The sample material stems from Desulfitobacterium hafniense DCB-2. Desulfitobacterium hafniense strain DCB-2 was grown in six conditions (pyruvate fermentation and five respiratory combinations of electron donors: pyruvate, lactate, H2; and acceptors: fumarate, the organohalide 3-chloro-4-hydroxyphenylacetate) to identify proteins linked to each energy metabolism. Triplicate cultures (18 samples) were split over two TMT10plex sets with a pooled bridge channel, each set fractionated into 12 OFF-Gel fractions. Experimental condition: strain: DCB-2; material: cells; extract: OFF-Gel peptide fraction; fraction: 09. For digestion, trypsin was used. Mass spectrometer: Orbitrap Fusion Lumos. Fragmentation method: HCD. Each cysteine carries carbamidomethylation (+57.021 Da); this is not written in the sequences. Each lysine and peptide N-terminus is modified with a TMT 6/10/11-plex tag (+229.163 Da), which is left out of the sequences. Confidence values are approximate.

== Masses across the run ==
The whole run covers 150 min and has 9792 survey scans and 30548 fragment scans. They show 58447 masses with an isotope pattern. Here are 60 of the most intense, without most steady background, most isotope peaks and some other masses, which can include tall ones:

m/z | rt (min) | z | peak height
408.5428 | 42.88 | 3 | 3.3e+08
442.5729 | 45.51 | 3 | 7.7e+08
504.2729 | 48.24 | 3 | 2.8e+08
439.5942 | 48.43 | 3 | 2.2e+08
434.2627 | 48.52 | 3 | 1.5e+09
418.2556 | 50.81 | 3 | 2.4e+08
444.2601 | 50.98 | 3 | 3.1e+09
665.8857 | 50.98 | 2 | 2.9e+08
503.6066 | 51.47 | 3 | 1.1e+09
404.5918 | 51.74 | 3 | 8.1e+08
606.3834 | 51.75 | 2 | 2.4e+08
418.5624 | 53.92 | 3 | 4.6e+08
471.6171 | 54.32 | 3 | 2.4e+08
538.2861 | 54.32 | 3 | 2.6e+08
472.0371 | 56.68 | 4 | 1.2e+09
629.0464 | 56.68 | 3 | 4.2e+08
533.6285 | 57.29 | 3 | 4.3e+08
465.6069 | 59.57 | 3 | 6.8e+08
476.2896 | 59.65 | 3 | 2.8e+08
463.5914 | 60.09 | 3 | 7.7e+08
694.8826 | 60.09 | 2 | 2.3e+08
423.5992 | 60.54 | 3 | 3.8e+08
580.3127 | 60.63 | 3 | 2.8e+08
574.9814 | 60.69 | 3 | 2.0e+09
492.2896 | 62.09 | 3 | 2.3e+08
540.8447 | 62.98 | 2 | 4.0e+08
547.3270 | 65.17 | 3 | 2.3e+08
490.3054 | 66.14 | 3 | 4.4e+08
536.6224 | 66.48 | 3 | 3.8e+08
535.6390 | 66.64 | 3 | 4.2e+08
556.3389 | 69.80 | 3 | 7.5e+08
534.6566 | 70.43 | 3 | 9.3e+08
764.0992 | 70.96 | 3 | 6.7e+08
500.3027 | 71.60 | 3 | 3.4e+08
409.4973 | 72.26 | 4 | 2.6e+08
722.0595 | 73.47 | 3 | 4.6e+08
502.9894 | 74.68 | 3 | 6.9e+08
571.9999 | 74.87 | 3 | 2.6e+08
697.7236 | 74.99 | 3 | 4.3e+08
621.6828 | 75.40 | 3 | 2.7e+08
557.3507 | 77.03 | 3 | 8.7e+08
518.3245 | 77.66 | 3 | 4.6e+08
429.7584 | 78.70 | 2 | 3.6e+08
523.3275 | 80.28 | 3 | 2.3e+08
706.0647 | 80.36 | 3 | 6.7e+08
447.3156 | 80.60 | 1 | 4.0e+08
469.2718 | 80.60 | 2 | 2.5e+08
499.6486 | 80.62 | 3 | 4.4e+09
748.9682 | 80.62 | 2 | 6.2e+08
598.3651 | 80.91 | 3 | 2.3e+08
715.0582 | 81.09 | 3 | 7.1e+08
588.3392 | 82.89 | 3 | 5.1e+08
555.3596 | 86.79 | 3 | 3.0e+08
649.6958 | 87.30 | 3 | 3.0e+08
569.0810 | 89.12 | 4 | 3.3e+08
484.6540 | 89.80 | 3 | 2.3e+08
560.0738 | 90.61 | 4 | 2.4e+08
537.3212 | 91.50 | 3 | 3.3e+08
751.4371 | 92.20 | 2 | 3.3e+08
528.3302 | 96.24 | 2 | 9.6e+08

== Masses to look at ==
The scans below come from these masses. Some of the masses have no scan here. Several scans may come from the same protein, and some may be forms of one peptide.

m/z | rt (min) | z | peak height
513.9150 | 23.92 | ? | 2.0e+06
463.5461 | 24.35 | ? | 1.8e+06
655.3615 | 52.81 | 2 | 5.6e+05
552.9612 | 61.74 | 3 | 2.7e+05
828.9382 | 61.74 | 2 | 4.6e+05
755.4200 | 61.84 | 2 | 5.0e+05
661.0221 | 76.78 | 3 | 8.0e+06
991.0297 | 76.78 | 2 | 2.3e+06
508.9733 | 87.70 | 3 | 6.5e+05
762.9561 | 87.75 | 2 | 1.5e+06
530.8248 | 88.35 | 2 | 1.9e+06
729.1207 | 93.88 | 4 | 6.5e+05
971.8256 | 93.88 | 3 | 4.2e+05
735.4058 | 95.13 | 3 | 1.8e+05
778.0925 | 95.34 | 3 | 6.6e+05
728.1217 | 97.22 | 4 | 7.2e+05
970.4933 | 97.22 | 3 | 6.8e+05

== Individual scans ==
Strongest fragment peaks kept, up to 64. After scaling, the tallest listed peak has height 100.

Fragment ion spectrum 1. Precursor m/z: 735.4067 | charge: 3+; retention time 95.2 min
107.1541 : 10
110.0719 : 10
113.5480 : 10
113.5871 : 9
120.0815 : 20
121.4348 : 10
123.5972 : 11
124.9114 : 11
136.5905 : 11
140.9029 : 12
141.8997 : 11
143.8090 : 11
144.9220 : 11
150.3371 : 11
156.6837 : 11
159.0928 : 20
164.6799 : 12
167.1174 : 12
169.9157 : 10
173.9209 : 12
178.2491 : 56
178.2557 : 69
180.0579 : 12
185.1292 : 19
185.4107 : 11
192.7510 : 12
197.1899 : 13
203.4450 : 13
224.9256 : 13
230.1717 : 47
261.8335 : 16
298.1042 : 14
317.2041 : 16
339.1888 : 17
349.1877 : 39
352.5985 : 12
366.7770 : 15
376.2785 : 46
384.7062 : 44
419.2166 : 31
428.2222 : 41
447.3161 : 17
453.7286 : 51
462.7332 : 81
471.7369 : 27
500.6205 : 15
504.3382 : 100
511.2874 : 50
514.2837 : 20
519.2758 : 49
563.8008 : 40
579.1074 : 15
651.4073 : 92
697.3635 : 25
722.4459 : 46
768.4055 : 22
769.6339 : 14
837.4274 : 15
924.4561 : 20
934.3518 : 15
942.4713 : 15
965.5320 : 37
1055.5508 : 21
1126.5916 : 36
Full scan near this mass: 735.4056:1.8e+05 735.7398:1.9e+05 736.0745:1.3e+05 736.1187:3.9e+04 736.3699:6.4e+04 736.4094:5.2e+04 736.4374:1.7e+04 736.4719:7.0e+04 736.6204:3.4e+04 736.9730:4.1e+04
Top candidate: SHGWASSLALDQAFGAK
Confidence in the match: very strong
Source protein: Hydrogen:quinone oxidoreductase (Dhaf_2742, B8FWF6)
Peak assignments:
y3 504.3382
y4 651.4073
b7-H2O++ 462.7332
b3 511.2874
b8-H2O++ 519.2758
cleaved tag 230.1717
y1 376.2785
y5 722.4459
b5++ 384.7062
b6++ 428.2222
b9++ 563.8008
b4++ 349.1877
y7 965.5320
b9 1126.5916
b6-H2O++ 419.2166
b7++ 471.7369
b4 697.3635
b5 768.4055
b8 1055.5508
b7-H2O 924.4561
imm W 159.0928
imm F 120.0815
int. LA 185.1292
y2 447.3161
b1 317.2041
b7 942.4713
b6-H2O 837.4274
imm H 110.0719

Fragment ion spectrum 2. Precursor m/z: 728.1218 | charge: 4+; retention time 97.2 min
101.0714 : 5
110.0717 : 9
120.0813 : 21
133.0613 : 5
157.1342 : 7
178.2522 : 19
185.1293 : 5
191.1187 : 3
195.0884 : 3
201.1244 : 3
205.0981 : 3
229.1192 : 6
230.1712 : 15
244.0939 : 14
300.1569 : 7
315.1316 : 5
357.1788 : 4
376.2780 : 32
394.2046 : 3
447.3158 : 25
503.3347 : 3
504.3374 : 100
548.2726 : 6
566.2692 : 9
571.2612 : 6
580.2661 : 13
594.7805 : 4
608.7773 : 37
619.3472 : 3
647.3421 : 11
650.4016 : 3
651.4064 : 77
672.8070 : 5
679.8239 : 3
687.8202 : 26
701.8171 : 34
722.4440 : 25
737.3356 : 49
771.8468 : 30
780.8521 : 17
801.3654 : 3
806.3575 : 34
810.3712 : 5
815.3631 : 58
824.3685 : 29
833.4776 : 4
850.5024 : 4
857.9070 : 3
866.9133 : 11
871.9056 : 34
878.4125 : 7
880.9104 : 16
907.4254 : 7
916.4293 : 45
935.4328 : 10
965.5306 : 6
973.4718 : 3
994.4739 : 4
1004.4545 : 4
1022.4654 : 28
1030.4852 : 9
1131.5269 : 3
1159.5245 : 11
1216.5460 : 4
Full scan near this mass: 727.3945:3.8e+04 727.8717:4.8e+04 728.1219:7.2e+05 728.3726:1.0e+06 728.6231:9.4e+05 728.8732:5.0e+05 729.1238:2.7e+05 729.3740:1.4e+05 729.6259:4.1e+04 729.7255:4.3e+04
Against scan 1, this peptide measures about 705.26 Da heavier. Recurring here: that scan's y1, y2, y3, y4, y5 and y7. Moved by the same mass, divided by the ion's charge: scan 1's b1 to 1022.4654 (b8 here), b3 to 1216.5460 (b10 here), b4++ to 701.8171 (b11++ here), b5++ to 737.3356 (b12++ here), b6++ to 780.8521 (b13++ here).
Top candidate: TCGVCAGSHGWASSLALDQAFGAK
Confidence in the match: very strong
Source protein: Hydrogen:quinone oxidoreductase (Dhaf_2742, B8FWF6)
Peak assignments:
y3 504.3374
y4 651.4064
b14-H2O++ 815.3631
b12++ 737.3356
b16++ 916.4293
b10++ 608.7773
b11++ 701.8171
b15-H2O++ 871.9056
y1 376.2780
b13-H2O++ 771.8468
b14++ 824.3685
b8 1022.4654
y2 447.3158
y5 722.4440
imm F 120.0813
b13++ 780.8521
b15++ 880.9104
cleaved tag 230.1712
int. DQ 244.0939
b9++ 580.2661
b4 647.3421
b9 1159.5245
b7 935.4328
imm H 110.0717
b18++ 1030.4852
b6 878.4125
int. LA-CO 157.1342
b16-H2O++ 907.4254
int. ALD 300.1569
b9-H2O++ 571.2612
int. LD 229.1192
b3 548.2726
y7 965.5306
int. LA 185.1293
int. DQA 315.1316
imm Q 101.0714
y6-NH3 833.4776
b10 1216.5460
a8 994.4739
int. LDQ 357.1788
b8-H2O 1004.4545
y6 850.5024
int. SL 201.1244
a9 1131.5269
int. FG 205.0981
a4 619.3472
int. HG 195.0884

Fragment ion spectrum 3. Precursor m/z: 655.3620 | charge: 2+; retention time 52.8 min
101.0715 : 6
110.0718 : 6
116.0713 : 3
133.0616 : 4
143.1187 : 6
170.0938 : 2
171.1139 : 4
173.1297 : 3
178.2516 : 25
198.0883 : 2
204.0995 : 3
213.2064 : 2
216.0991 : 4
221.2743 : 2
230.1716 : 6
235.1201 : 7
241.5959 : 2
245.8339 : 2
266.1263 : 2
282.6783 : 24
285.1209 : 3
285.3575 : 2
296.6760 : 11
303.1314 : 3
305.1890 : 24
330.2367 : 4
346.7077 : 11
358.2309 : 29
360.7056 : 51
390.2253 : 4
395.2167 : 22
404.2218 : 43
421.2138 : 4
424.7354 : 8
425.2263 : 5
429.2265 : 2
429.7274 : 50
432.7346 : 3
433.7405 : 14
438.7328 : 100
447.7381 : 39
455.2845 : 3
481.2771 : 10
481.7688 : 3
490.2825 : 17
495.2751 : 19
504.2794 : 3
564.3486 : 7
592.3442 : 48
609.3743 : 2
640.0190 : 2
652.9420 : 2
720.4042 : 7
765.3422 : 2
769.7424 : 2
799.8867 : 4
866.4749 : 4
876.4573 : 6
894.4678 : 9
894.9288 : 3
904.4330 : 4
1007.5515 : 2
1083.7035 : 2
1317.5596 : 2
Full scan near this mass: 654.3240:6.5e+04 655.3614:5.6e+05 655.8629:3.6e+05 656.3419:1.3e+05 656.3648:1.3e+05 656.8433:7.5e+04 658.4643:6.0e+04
Top candidate: QPHQSSIVAGG
Confidence in the match: very strong
Source protein: Hydrogen:quinone oxidoreductase (Dhaf_2742, B8FWF6)
Peak assignments:
b6-H2O++ 438.7328
b3 592.3442
b5++ 404.2218
b6++ 447.7381
b1 358.2309
b5-H2O++ 395.2167
b7-H2O++ 495.2751
b6 894.4678
a3 564.3486
int. PH 235.1201
b4 720.4042
b6-H2O 876.4573
imm H 110.0718
cleaved tag 230.1716
int. VA-CO 143.1187
imm Q 101.0715
a6 866.4749
int. VA 171.1139
int. QS 216.0991
y2 133.0616
a1 330.2367
int. QSS-H2O 285.1209
b2 455.2845
b7++ 504.2794
int. QSS 303.1314
y3 204.0995
int. QS-H2O 198.0883
b7 1007.5515
int. HQ 266.1263

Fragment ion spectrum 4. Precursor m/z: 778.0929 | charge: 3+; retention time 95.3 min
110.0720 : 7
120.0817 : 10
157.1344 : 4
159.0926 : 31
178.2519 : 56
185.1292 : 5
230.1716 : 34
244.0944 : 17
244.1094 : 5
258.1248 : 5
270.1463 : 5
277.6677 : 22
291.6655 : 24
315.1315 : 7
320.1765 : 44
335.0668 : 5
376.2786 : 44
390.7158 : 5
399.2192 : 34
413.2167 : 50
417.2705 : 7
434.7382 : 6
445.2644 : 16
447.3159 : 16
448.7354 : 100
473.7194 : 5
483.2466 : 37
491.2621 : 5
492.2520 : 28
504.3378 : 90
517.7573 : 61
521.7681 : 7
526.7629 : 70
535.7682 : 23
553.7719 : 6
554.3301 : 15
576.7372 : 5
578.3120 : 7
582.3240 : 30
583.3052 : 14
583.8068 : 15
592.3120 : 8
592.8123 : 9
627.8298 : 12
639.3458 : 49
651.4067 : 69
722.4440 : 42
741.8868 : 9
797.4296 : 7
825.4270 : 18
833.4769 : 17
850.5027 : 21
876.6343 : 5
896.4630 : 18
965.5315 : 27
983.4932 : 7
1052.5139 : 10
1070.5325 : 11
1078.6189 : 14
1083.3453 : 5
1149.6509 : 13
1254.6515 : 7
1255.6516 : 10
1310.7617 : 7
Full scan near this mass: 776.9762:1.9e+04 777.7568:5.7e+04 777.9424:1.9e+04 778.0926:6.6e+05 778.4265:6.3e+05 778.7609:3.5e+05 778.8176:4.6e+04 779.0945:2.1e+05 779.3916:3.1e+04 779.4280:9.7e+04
Against scan 1, this peptide measures about 128.06 Da heavier. The peaks in common include that scan's y1, y2, y3, y4, y5 and y7. Moved by the same mass, divided by the ion's charge: that scan's b1 to 445.2644 (b3 here), b3 to 639.3458 (b5 here), b4 to 825.4270 (b6 here), b4++ to 413.2167 (b6++ here), b5 to 896.4630 (b7 here).
Top candidate: AGSHGWASSLALDQAFGAK
Confidence in the match: very strong
Source protein: Hydrogen:quinone oxidoreductase (Dhaf_2742, B8FWF6)
Peak assignments:
b7++ 448.7354
y3 504.3378
b9-H2O++ 526.7629
y4 651.4067
b6++ 413.2167
b5 639.3458
b5++ 320.1765
y1 376.2786
y5 722.4440
b8-H2O++ 483.2466
cleaved tag 230.1716
imm W 159.0926
b4 582.3240
b8++ 492.2520
y7 965.5315
b4++ 291.6655
b9++ 535.7682
y6 850.5027
b6 825.4270
b7 896.4630
y6-NH3 833.4769
int. DQ 244.0944
y2 447.3159
b3 445.2644
b10-H2O++ M+1 583.8068
a4 554.3301
b10-H2O++ 583.3052
y8 1078.6189
y9 1149.6509
b11++ 627.8298
b9 1070.5325
b9-H2O 1052.5139
b11 M+1 1255.6516
imm F 120.0817
b13++ 741.8868
b10++ M+1 592.8123
b10++ 592.3120
b8 983.4932
int. DQA 315.1315
b11 1254.6515
a6 797.4296
imm H 110.0720
a3 417.2705
int. LA 185.1292
int. GW 244.1094
int. WA 258.1248
int. LA-CO 157.1344

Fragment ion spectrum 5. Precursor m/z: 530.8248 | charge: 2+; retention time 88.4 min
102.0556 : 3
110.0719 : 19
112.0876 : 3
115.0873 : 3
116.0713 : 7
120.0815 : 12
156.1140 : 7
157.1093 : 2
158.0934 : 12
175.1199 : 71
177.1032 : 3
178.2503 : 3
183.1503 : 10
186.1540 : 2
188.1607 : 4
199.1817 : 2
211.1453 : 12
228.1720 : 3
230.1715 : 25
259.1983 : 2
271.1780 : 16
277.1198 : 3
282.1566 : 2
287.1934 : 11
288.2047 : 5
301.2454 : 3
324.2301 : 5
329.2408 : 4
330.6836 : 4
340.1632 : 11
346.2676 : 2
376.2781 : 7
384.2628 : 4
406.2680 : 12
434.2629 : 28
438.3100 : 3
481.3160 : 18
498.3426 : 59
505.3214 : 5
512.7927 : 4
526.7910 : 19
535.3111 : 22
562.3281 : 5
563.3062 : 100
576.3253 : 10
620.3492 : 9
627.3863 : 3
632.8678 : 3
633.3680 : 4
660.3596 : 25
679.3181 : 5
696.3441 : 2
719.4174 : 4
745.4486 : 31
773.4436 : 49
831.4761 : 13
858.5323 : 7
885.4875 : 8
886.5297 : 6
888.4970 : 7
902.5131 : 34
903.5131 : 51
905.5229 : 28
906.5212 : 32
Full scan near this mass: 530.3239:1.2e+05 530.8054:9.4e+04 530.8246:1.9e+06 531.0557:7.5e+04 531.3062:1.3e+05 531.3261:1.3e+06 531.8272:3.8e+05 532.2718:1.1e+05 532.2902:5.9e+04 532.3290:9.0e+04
Top candidate: GFEPLLR
Confidence in the match: very strong
Source protein: Hydrogen:quinone oxidoreductase (Dhaf_2742, B8FWF6)
Peak assignments:
b3 563.3062
y1 175.1199
y4 498.3426
b5 773.4436
a5 745.4486
b2 434.2629
cleaved tag 230.1715
b4 660.3596
a3 535.3111
y4-NH3 481.3160
y2-NH3 271.1780
int. PL 211.1453
y1-NH3 158.0934
imm F 120.0815
a2 406.2680
b1 287.1934
int. PL-CO 183.1503
a6 858.5323
b6 886.5297
y2 288.2047
int. PLL 324.2301
y3-NH3 384.2628
imm R-NH3 112.0876
y5 627.3863
imm E 102.0556
int. FE 277.1198
a1 259.1983
y1-H2O 157.1093

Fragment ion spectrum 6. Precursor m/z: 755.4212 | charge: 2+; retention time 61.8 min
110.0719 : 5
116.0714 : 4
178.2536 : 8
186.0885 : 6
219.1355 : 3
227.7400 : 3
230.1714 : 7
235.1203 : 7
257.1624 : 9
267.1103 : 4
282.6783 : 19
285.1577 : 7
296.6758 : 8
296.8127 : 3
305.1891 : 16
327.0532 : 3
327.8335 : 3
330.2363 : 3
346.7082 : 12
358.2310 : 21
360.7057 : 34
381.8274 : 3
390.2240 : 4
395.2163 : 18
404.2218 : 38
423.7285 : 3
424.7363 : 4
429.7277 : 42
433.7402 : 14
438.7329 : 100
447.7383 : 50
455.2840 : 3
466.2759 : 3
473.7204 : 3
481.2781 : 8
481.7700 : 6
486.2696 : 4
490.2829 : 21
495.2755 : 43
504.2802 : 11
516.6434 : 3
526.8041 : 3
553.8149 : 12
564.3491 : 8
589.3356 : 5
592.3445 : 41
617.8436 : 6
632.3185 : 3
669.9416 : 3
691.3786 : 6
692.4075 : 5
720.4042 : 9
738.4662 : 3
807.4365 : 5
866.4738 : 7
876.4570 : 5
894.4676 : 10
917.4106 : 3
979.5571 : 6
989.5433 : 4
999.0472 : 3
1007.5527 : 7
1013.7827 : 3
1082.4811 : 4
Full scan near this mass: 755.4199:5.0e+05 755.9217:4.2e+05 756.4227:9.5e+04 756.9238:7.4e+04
Compared with scan 3, this peptide measures about 200.12 Da heavier. Shared peaks include scan 3's b1, b2, b3, b4, b6, b6++, b7 and b7++.
Top candidate: QPHQSSIVAGGVT
Confidence in the match: very strong
Source protein: Hydrogen:quinone oxidoreductase (Dhaf_2742, B8FWF6)
Peak assignments:
b6-H2O++ 438.7329
b6++ 447.7383
b7-H2O++ 495.2755
b3 592.3445
b1 358.2310
b8++ 553.8149
b7++ 504.2802
b6 894.4676
b4 720.4042
a3 564.3491
b7 1007.5527
a6 866.4738
int. PH 235.1203
int. VAGG 285.1577
cleaved tag 230.1714
a7 979.5571
b10++ 617.8436
int. AGG 186.0885
b6-H2O 876.4570
imm H 110.0719
b9++ 589.3356
a4 692.4075
b5 807.4365
b7-H2O 989.5433
b2 455.2840
y2 219.1355
a1 330.2363

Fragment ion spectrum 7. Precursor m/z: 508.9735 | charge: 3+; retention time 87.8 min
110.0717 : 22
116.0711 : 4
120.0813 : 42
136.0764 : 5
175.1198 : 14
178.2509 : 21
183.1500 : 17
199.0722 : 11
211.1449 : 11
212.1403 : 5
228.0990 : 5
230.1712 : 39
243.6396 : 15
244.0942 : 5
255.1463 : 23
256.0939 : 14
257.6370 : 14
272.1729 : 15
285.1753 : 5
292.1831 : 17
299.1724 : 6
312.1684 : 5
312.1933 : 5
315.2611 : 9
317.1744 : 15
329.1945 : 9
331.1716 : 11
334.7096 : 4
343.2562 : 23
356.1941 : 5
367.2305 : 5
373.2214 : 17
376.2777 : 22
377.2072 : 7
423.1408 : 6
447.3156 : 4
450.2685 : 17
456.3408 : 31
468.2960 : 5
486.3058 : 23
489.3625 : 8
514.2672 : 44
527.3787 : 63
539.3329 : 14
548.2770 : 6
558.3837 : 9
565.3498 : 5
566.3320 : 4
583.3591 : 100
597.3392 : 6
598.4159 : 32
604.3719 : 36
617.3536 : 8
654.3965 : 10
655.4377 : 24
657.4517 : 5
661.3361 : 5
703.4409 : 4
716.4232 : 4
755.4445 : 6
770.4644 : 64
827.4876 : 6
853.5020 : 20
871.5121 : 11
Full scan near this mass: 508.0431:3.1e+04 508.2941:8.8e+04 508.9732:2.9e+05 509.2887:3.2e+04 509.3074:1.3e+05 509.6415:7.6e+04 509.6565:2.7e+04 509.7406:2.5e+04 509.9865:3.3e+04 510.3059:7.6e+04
Top candidate: LIAAGDTAPLTPR
Confidence in the match: very strong
Source protein: Hydrogen:quinone oxidoreductase (Dhaf_2742, B8FWF6)
Peak assignments:
y5 583.3591
b6 770.4644
b3 527.3787
cleaved tag 230.1712
b4 598.4159
b2 456.3408
b5 655.4377
y2-NH3 255.1463
y4 486.3058
b1 343.2562
b7-H2O 853.5020
int. PL-CO 183.1500
y5++ 292.1831
y3 373.2214
y2 272.1729
y1 175.1198
int. PL 211.1449
b7 871.5121
y6 654.3965
a1 315.2611
y7 755.4445
int. PLT 312.1933
y4-H2O 468.2960
int. AGD 244.0942
y5-H2O 565.3498
y3-NH3 356.1941
y5-NH3 566.3320

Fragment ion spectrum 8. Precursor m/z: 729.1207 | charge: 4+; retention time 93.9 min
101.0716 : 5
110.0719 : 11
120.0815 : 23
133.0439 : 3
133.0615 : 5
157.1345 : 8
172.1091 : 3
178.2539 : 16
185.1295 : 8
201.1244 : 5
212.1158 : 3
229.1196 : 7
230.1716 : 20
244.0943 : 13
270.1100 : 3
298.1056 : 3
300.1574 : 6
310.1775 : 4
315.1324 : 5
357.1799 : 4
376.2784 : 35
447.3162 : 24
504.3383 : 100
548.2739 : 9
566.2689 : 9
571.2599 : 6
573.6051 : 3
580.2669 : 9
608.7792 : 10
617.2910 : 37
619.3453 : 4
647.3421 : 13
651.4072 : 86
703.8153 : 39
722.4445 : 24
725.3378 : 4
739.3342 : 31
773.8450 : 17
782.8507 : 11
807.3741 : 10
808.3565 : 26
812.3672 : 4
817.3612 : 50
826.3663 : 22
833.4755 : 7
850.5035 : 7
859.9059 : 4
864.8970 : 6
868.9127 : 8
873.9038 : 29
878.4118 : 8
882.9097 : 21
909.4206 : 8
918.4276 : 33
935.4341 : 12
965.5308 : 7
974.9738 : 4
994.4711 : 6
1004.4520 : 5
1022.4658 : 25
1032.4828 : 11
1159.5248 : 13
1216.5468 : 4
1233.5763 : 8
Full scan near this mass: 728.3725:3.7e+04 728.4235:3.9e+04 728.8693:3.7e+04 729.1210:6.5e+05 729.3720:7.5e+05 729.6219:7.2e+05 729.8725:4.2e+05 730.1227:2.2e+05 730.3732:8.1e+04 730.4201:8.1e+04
Relative to scan 2, this peptide measures about 4.00 Da heavier. Recurring here: scan 2's b10++, y1, y2, y3, y4, y5, y6 and y7. Shifted by that mass, divided by the ion's charge: that scan's b11++ to 703.8153, b12++ to 739.3342, b13++ to 782.8507, b14++ to 826.3663, b15++ to 882.9097.
Top candidate: TCGVCAGSHGW(kyn)ASSLALDQAFGAK
Confidence in the match: strong
Source protein: Hydrogen:quinone oxidoreductase (Dhaf_2742, B8FWF6)
Peak assignments:
y3 504.3383
y4 651.4072
b14-H2O++ 817.3612
b11++ 703.8153
y1 376.2784
b16++ 918.4276
b12++ 739.3342
b15-H2O++ 873.9038
b8 1022.4658
y2 447.3162
y5 722.4445
imm F 120.0815
b14++ 826.3663
b15++ 882.9097
cleaved tag 230.1716
b13-H2O++ 773.8450
b4 647.3421
int. DQ 244.0943
b9 1159.5248
b7 935.4341
b13++ 782.8507
imm H 110.0719
b18++ 1032.4828
b5 807.3741
b10++ 608.7792
b3 548.2739
b9++ 580.2669
b6 878.4118
int. LA 185.1295
int. LA-CO 157.1345
b16-H2O++ 909.4206
y7 965.5308
int. LD 229.1196
y6 850.5035
y6-NH3 833.4755
b9-H2O++ 571.2599
a8 994.4711
int. ALD 300.1574
b8-H2O 1004.4520
imm Q 101.0716
int. SL 201.1244
int. DQA 315.1324
b17++ 974.9738
b10 1216.5468
a4 619.3453
int. LDQ 357.1799
imm C(cam) 133.0439

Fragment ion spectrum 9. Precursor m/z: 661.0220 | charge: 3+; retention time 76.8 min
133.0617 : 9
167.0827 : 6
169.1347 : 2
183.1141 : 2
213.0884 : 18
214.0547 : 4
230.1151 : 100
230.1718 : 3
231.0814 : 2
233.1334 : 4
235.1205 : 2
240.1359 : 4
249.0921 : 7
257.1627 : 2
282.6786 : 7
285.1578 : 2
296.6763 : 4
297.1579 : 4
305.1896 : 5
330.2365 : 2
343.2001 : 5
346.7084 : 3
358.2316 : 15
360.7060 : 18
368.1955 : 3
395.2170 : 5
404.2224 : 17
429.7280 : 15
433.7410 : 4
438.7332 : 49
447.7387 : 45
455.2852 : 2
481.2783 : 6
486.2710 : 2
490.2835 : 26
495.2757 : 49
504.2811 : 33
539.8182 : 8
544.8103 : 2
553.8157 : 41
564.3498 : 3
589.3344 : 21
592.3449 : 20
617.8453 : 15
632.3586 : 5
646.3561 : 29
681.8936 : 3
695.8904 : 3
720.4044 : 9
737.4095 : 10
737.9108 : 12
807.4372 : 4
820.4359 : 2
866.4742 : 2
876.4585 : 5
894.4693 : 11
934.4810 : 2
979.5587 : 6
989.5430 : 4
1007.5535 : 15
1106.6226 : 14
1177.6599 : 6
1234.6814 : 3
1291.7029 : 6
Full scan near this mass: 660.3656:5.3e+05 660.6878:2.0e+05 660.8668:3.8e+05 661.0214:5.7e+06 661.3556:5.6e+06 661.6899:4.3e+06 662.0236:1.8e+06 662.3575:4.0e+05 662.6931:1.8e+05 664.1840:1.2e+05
Relative to scan 6, the neutral mass is about 471.22 Da heavier. Shared peaks include scan 6's b5, b6, b6++, b7, b7++, b8++, b9++ and b10++.
Top candidate: QPHQSSIVAGGVTM(ox)LPN
Confidence in the match: very strong
Source protein: Hydrogen:quinone oxidoreductase (Dhaf_2742, B8FWF6)
Peak assignments:
y2 230.1151
b6-H2O++ 438.7332
b7-H2O++ 495.2757
b6++ 447.7387
b8++ 553.8157
b7++ 504.2811
b11++ 646.3561
b9++ 589.3344
b3 592.3449
y2-NH3 213.0884
b4++ 360.7060
b5++ 404.2224
b1 358.2316
b7 1007.5535
b10++ 617.8453
b8 1106.6226
b13-H2O++ M+1 737.9108
b6 894.4693
b13-H2O++ 737.4095
y1 133.0617
b4 720.4044
int. TM(ox) 249.0921
b9 1177.6599
a7 979.5587
b11 1291.7029
b5-H2O++ 395.2170
y3 343.2001
b5 807.4372
b7-H2O 989.5430
b3++ 296.6763
b12++ 695.8904
b10 1234.6814
a3 564.3498
cleaved tag 230.1718
a1 330.2365
int. TM(ox)-H2O 231.0814
b8-H2O++ 544.8103
int. VAGG 285.1578
int. PH 235.1205
b2 455.2852
a6 866.4742

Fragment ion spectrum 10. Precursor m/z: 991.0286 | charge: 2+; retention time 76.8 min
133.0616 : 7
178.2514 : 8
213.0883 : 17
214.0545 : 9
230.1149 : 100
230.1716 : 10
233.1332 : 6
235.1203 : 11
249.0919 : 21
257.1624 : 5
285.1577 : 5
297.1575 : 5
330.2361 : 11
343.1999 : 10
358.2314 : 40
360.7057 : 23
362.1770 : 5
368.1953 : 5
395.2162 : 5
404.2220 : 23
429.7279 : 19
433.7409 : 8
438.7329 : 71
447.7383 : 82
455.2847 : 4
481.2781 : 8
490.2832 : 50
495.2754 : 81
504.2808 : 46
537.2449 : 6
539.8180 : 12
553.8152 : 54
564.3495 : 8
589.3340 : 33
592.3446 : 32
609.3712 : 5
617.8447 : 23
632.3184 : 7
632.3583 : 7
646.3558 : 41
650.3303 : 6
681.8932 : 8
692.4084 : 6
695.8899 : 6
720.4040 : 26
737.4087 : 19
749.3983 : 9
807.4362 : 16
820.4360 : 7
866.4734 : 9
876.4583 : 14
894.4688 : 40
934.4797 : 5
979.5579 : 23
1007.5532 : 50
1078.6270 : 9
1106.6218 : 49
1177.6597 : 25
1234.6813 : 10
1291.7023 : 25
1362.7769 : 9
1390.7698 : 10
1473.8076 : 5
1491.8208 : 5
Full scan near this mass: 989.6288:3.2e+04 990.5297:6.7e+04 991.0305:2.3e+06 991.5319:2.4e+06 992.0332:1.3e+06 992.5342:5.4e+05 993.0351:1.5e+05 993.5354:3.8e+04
The same neutral mass as scan 9, at another charge and at about the same time. The peaks in common include that scan's b10, b10++, b11, b11++, b12++, y1, y2 and y3.
Top candidate: QPHQSSIVAGGVTM(ox)LPN
Confidence in the match: very strong
Source protein: Hydrogen:quinone oxidoreductase (Dhaf_2742, B8FWF6)
Peak assignments:
y2 230.1149
b8++ 553.8152
b7 1007.5532
b8 1106.6218
b11++ 646.3558
b6 894.4688
b1 358.2314
b9++ 589.3340
b3 592.3446
b4 720.4040
b9 1177.6597
b11 1291.7023
a7 979.5579
b10++ 617.8447
int. TM(ox) 249.0919
b13-H2O++ 737.4087
y2-NH3 213.0883
b5 807.4362
int. PH 235.1203
a1 330.2361
cleaved tag 230.1716
b12 1390.7698
y3 343.1999
b10 1234.6813
a6 866.4734
a8 1078.6270
a12 1362.7769
a3 564.3495
y1 133.0616
int. PHQSS 537.2449
a4 692.4084
b12++ 695.8899
int. PHQSSI 650.3303
int. TM(ox)L 362.1770
int. VAGG 285.1577
b13-H2O 1473.8076
b13 1491.8208
b2 455.2847

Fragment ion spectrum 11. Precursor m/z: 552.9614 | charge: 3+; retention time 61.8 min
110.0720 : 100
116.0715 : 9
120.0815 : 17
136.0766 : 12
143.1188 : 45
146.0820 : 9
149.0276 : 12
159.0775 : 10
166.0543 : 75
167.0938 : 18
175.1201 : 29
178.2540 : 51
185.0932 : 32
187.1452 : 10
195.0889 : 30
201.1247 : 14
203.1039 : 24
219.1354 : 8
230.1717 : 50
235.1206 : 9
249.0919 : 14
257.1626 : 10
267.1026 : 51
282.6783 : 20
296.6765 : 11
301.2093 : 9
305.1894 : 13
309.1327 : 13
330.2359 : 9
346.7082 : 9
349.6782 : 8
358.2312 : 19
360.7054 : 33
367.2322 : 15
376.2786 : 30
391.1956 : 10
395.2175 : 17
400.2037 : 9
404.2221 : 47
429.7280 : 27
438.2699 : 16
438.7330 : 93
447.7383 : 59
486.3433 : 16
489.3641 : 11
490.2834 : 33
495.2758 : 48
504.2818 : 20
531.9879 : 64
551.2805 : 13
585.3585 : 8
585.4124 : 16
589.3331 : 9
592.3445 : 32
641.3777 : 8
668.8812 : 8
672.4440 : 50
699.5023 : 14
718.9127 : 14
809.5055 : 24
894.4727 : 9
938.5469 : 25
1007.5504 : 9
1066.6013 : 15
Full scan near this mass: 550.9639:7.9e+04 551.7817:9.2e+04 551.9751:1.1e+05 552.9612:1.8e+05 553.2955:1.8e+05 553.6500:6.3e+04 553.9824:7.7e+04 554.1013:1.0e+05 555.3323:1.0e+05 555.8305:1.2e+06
Against scan 10, this peptide measures about 324.18 Da lighter. Recurring here: scan 10's b1, b3, b6, b7 and b9++.
Top candidate: QPHQSSIVAGGVTM(ox)
Confidence in the match: very strong
Source protein: Hydrogen:quinone oxidoreductase (Dhaf_2742, B8FWF6)
Peak assignments:
imm H 110.0720
b6-H2O++ 438.7330
y1 166.0543
b6++ 447.7383
y2 267.1026
cleaved tag 230.1717
b7-H2O++ 495.2758
b5++ 404.2221
b4++ 360.7054
b3 592.3445
y2-CH4SO 203.1039
b7++ 504.2818
b1 358.2312
b5-H2O++ 395.2175
int. SI 201.1247
y2-H2O 249.0919
b3++ 296.6765
b7 1007.5504
int. PH 235.1206
a1 330.2359
b9++ 589.3331
b6 894.4727

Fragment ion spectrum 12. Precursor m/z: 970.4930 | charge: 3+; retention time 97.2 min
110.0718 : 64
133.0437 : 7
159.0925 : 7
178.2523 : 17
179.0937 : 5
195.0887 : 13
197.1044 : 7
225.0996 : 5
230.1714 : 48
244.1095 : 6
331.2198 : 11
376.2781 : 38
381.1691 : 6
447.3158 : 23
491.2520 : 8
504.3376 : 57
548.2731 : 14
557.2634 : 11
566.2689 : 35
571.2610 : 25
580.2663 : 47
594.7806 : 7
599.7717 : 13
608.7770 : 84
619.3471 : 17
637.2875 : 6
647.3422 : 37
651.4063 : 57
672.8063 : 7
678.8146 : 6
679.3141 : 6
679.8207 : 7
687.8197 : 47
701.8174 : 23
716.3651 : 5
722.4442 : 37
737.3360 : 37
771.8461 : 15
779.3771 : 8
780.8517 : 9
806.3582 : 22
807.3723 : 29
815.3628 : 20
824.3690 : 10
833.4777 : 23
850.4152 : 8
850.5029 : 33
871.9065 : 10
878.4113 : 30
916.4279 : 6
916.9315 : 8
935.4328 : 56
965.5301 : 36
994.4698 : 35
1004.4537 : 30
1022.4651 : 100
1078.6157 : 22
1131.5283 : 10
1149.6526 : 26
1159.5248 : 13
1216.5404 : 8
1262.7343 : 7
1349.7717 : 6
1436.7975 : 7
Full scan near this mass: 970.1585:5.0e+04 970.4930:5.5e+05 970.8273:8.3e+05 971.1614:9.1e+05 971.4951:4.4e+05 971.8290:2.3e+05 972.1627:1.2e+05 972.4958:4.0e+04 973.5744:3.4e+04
The same neutral mass as scan 2, in a different charge state and at about the same time. Recurring here: scan 2's b16++, y1, y2, y3, y4, y5, y6 and y7.
Top candidate: TCGVCAGSHGWASSLALDQAFGAK
Confidence in the match: very strong
Source protein: Hydrogen:quinone oxidoreductase (Dhaf_2742, B8FWF6)
Peak assignments:
b8 1022.4651
b10++ 608.7770
imm H 110.0718
y3 504.3376
y4 651.4063
b7 935.4328
cleaved tag 230.1714
b9++ 580.2663
y1 376.2781
b4 647.3422
y5 722.4442
b12++ 737.3360
y7 965.5301
a8 994.4698
y6 850.5029
b8-H2O 1004.4537
b6 878.4113
b5 807.3723
y9 1149.6526
b9-H2O++ 571.2610
b11++ 701.8174
y2 447.3158
y6-NH3 833.4777
y8 1078.6157
b14-H2O++ 815.3628
a4 619.3471
b13-H2O++ 771.8461
b3 548.2731
b9 1159.5248
int. HG 195.0887
b10-H2O++ 599.7717
b1 331.2198
b14++ 824.3690
b15-H2O++ 871.9065
a9 1131.5283
b13++ 780.8517
b2 491.2520
b16++ M+1 916.9315
a5 779.3771
b10 1216.5404
a6 850.4152
y10 1262.7343
int. SH-CO 197.1044
imm W 159.0925
y12 1436.7975
imm C(cam) 133.0437
b16++ 916.4279
int. GW 244.1095
int. HGW 381.1691
y11 1349.7717
int. SH 225.0996

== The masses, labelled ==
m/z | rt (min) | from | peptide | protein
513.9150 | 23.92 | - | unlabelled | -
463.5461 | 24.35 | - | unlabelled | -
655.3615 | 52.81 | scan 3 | QPHQSSIVAGG | Hydrogen:quinone oxidoreductase (B8FWF6)
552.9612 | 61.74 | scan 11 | QPHQSSIVAGGVTM(ox) | Hydrogen:quinone oxidoreductase (B8FWF6)
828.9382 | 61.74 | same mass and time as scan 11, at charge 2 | QPHQSSIVAGGVTM(ox) | Hydrogen:quinone oxidoreductase (B8FWF6)
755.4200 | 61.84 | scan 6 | QPHQSSIVAGGVT | Hydrogen:quinone oxidoreductase (B8FWF6)
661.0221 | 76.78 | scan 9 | QPHQSSIVAGGVTM(ox)LPN | Hydrogen:quinone oxidoreductase (B8FWF6)
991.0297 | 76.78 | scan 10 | QPHQSSIVAGGVTM(ox)LPN | Hydrogen:quinone oxidoreductase (B8FWF6)
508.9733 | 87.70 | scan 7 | LIAAGDTAPLTPR | Hydrogen:quinone oxidoreductase (B8FWF6)
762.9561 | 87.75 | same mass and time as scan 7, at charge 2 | LIAAGDTAPLTPR | Hydrogen:quinone oxidoreductase (B8FWF6)
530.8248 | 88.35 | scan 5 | GFEPLLR | Hydrogen:quinone oxidoreductase (B8FWF6)
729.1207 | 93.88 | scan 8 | TCGVCAGSHGW(kyn)ASSLALDQAFGAK | Hydrogen:quinone oxidoreductase (B8FWF6)
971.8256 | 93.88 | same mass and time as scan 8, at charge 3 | TCGVCAGSHGW(kyn)ASSLALDQAFGAK | Hydrogen:quinone oxidoreductase (B8FWF6)
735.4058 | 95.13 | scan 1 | SHGWASSLALDQAFGAK | Hydrogen:quinone oxidoreductase (B8FWF6)
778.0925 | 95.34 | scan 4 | AGSHGWASSLALDQAFGAK | Hydrogen:quinone oxidoreductase (B8FWF6)
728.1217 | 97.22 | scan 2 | TCGVCAGSHGWASSLALDQAFGAK | Hydrogen:quinone oxidoreductase (B8FWF6)
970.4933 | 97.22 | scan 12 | TCGVCAGSHGWASSLALDQAFGAK | Hydrogen:quinone oxidoreductase (B8FWF6)

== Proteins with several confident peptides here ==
- Scans 1, 2, 3, 4, 5, 6, 7, 8, 9, 10, 11 and 12: 9 peptides of Hydrogen:quinone oxidoreductase (Dhaf_2742, B8FWF6). These scans cover residues 39-45, 59-82, 141-153 and 195-211 of its 518 residues.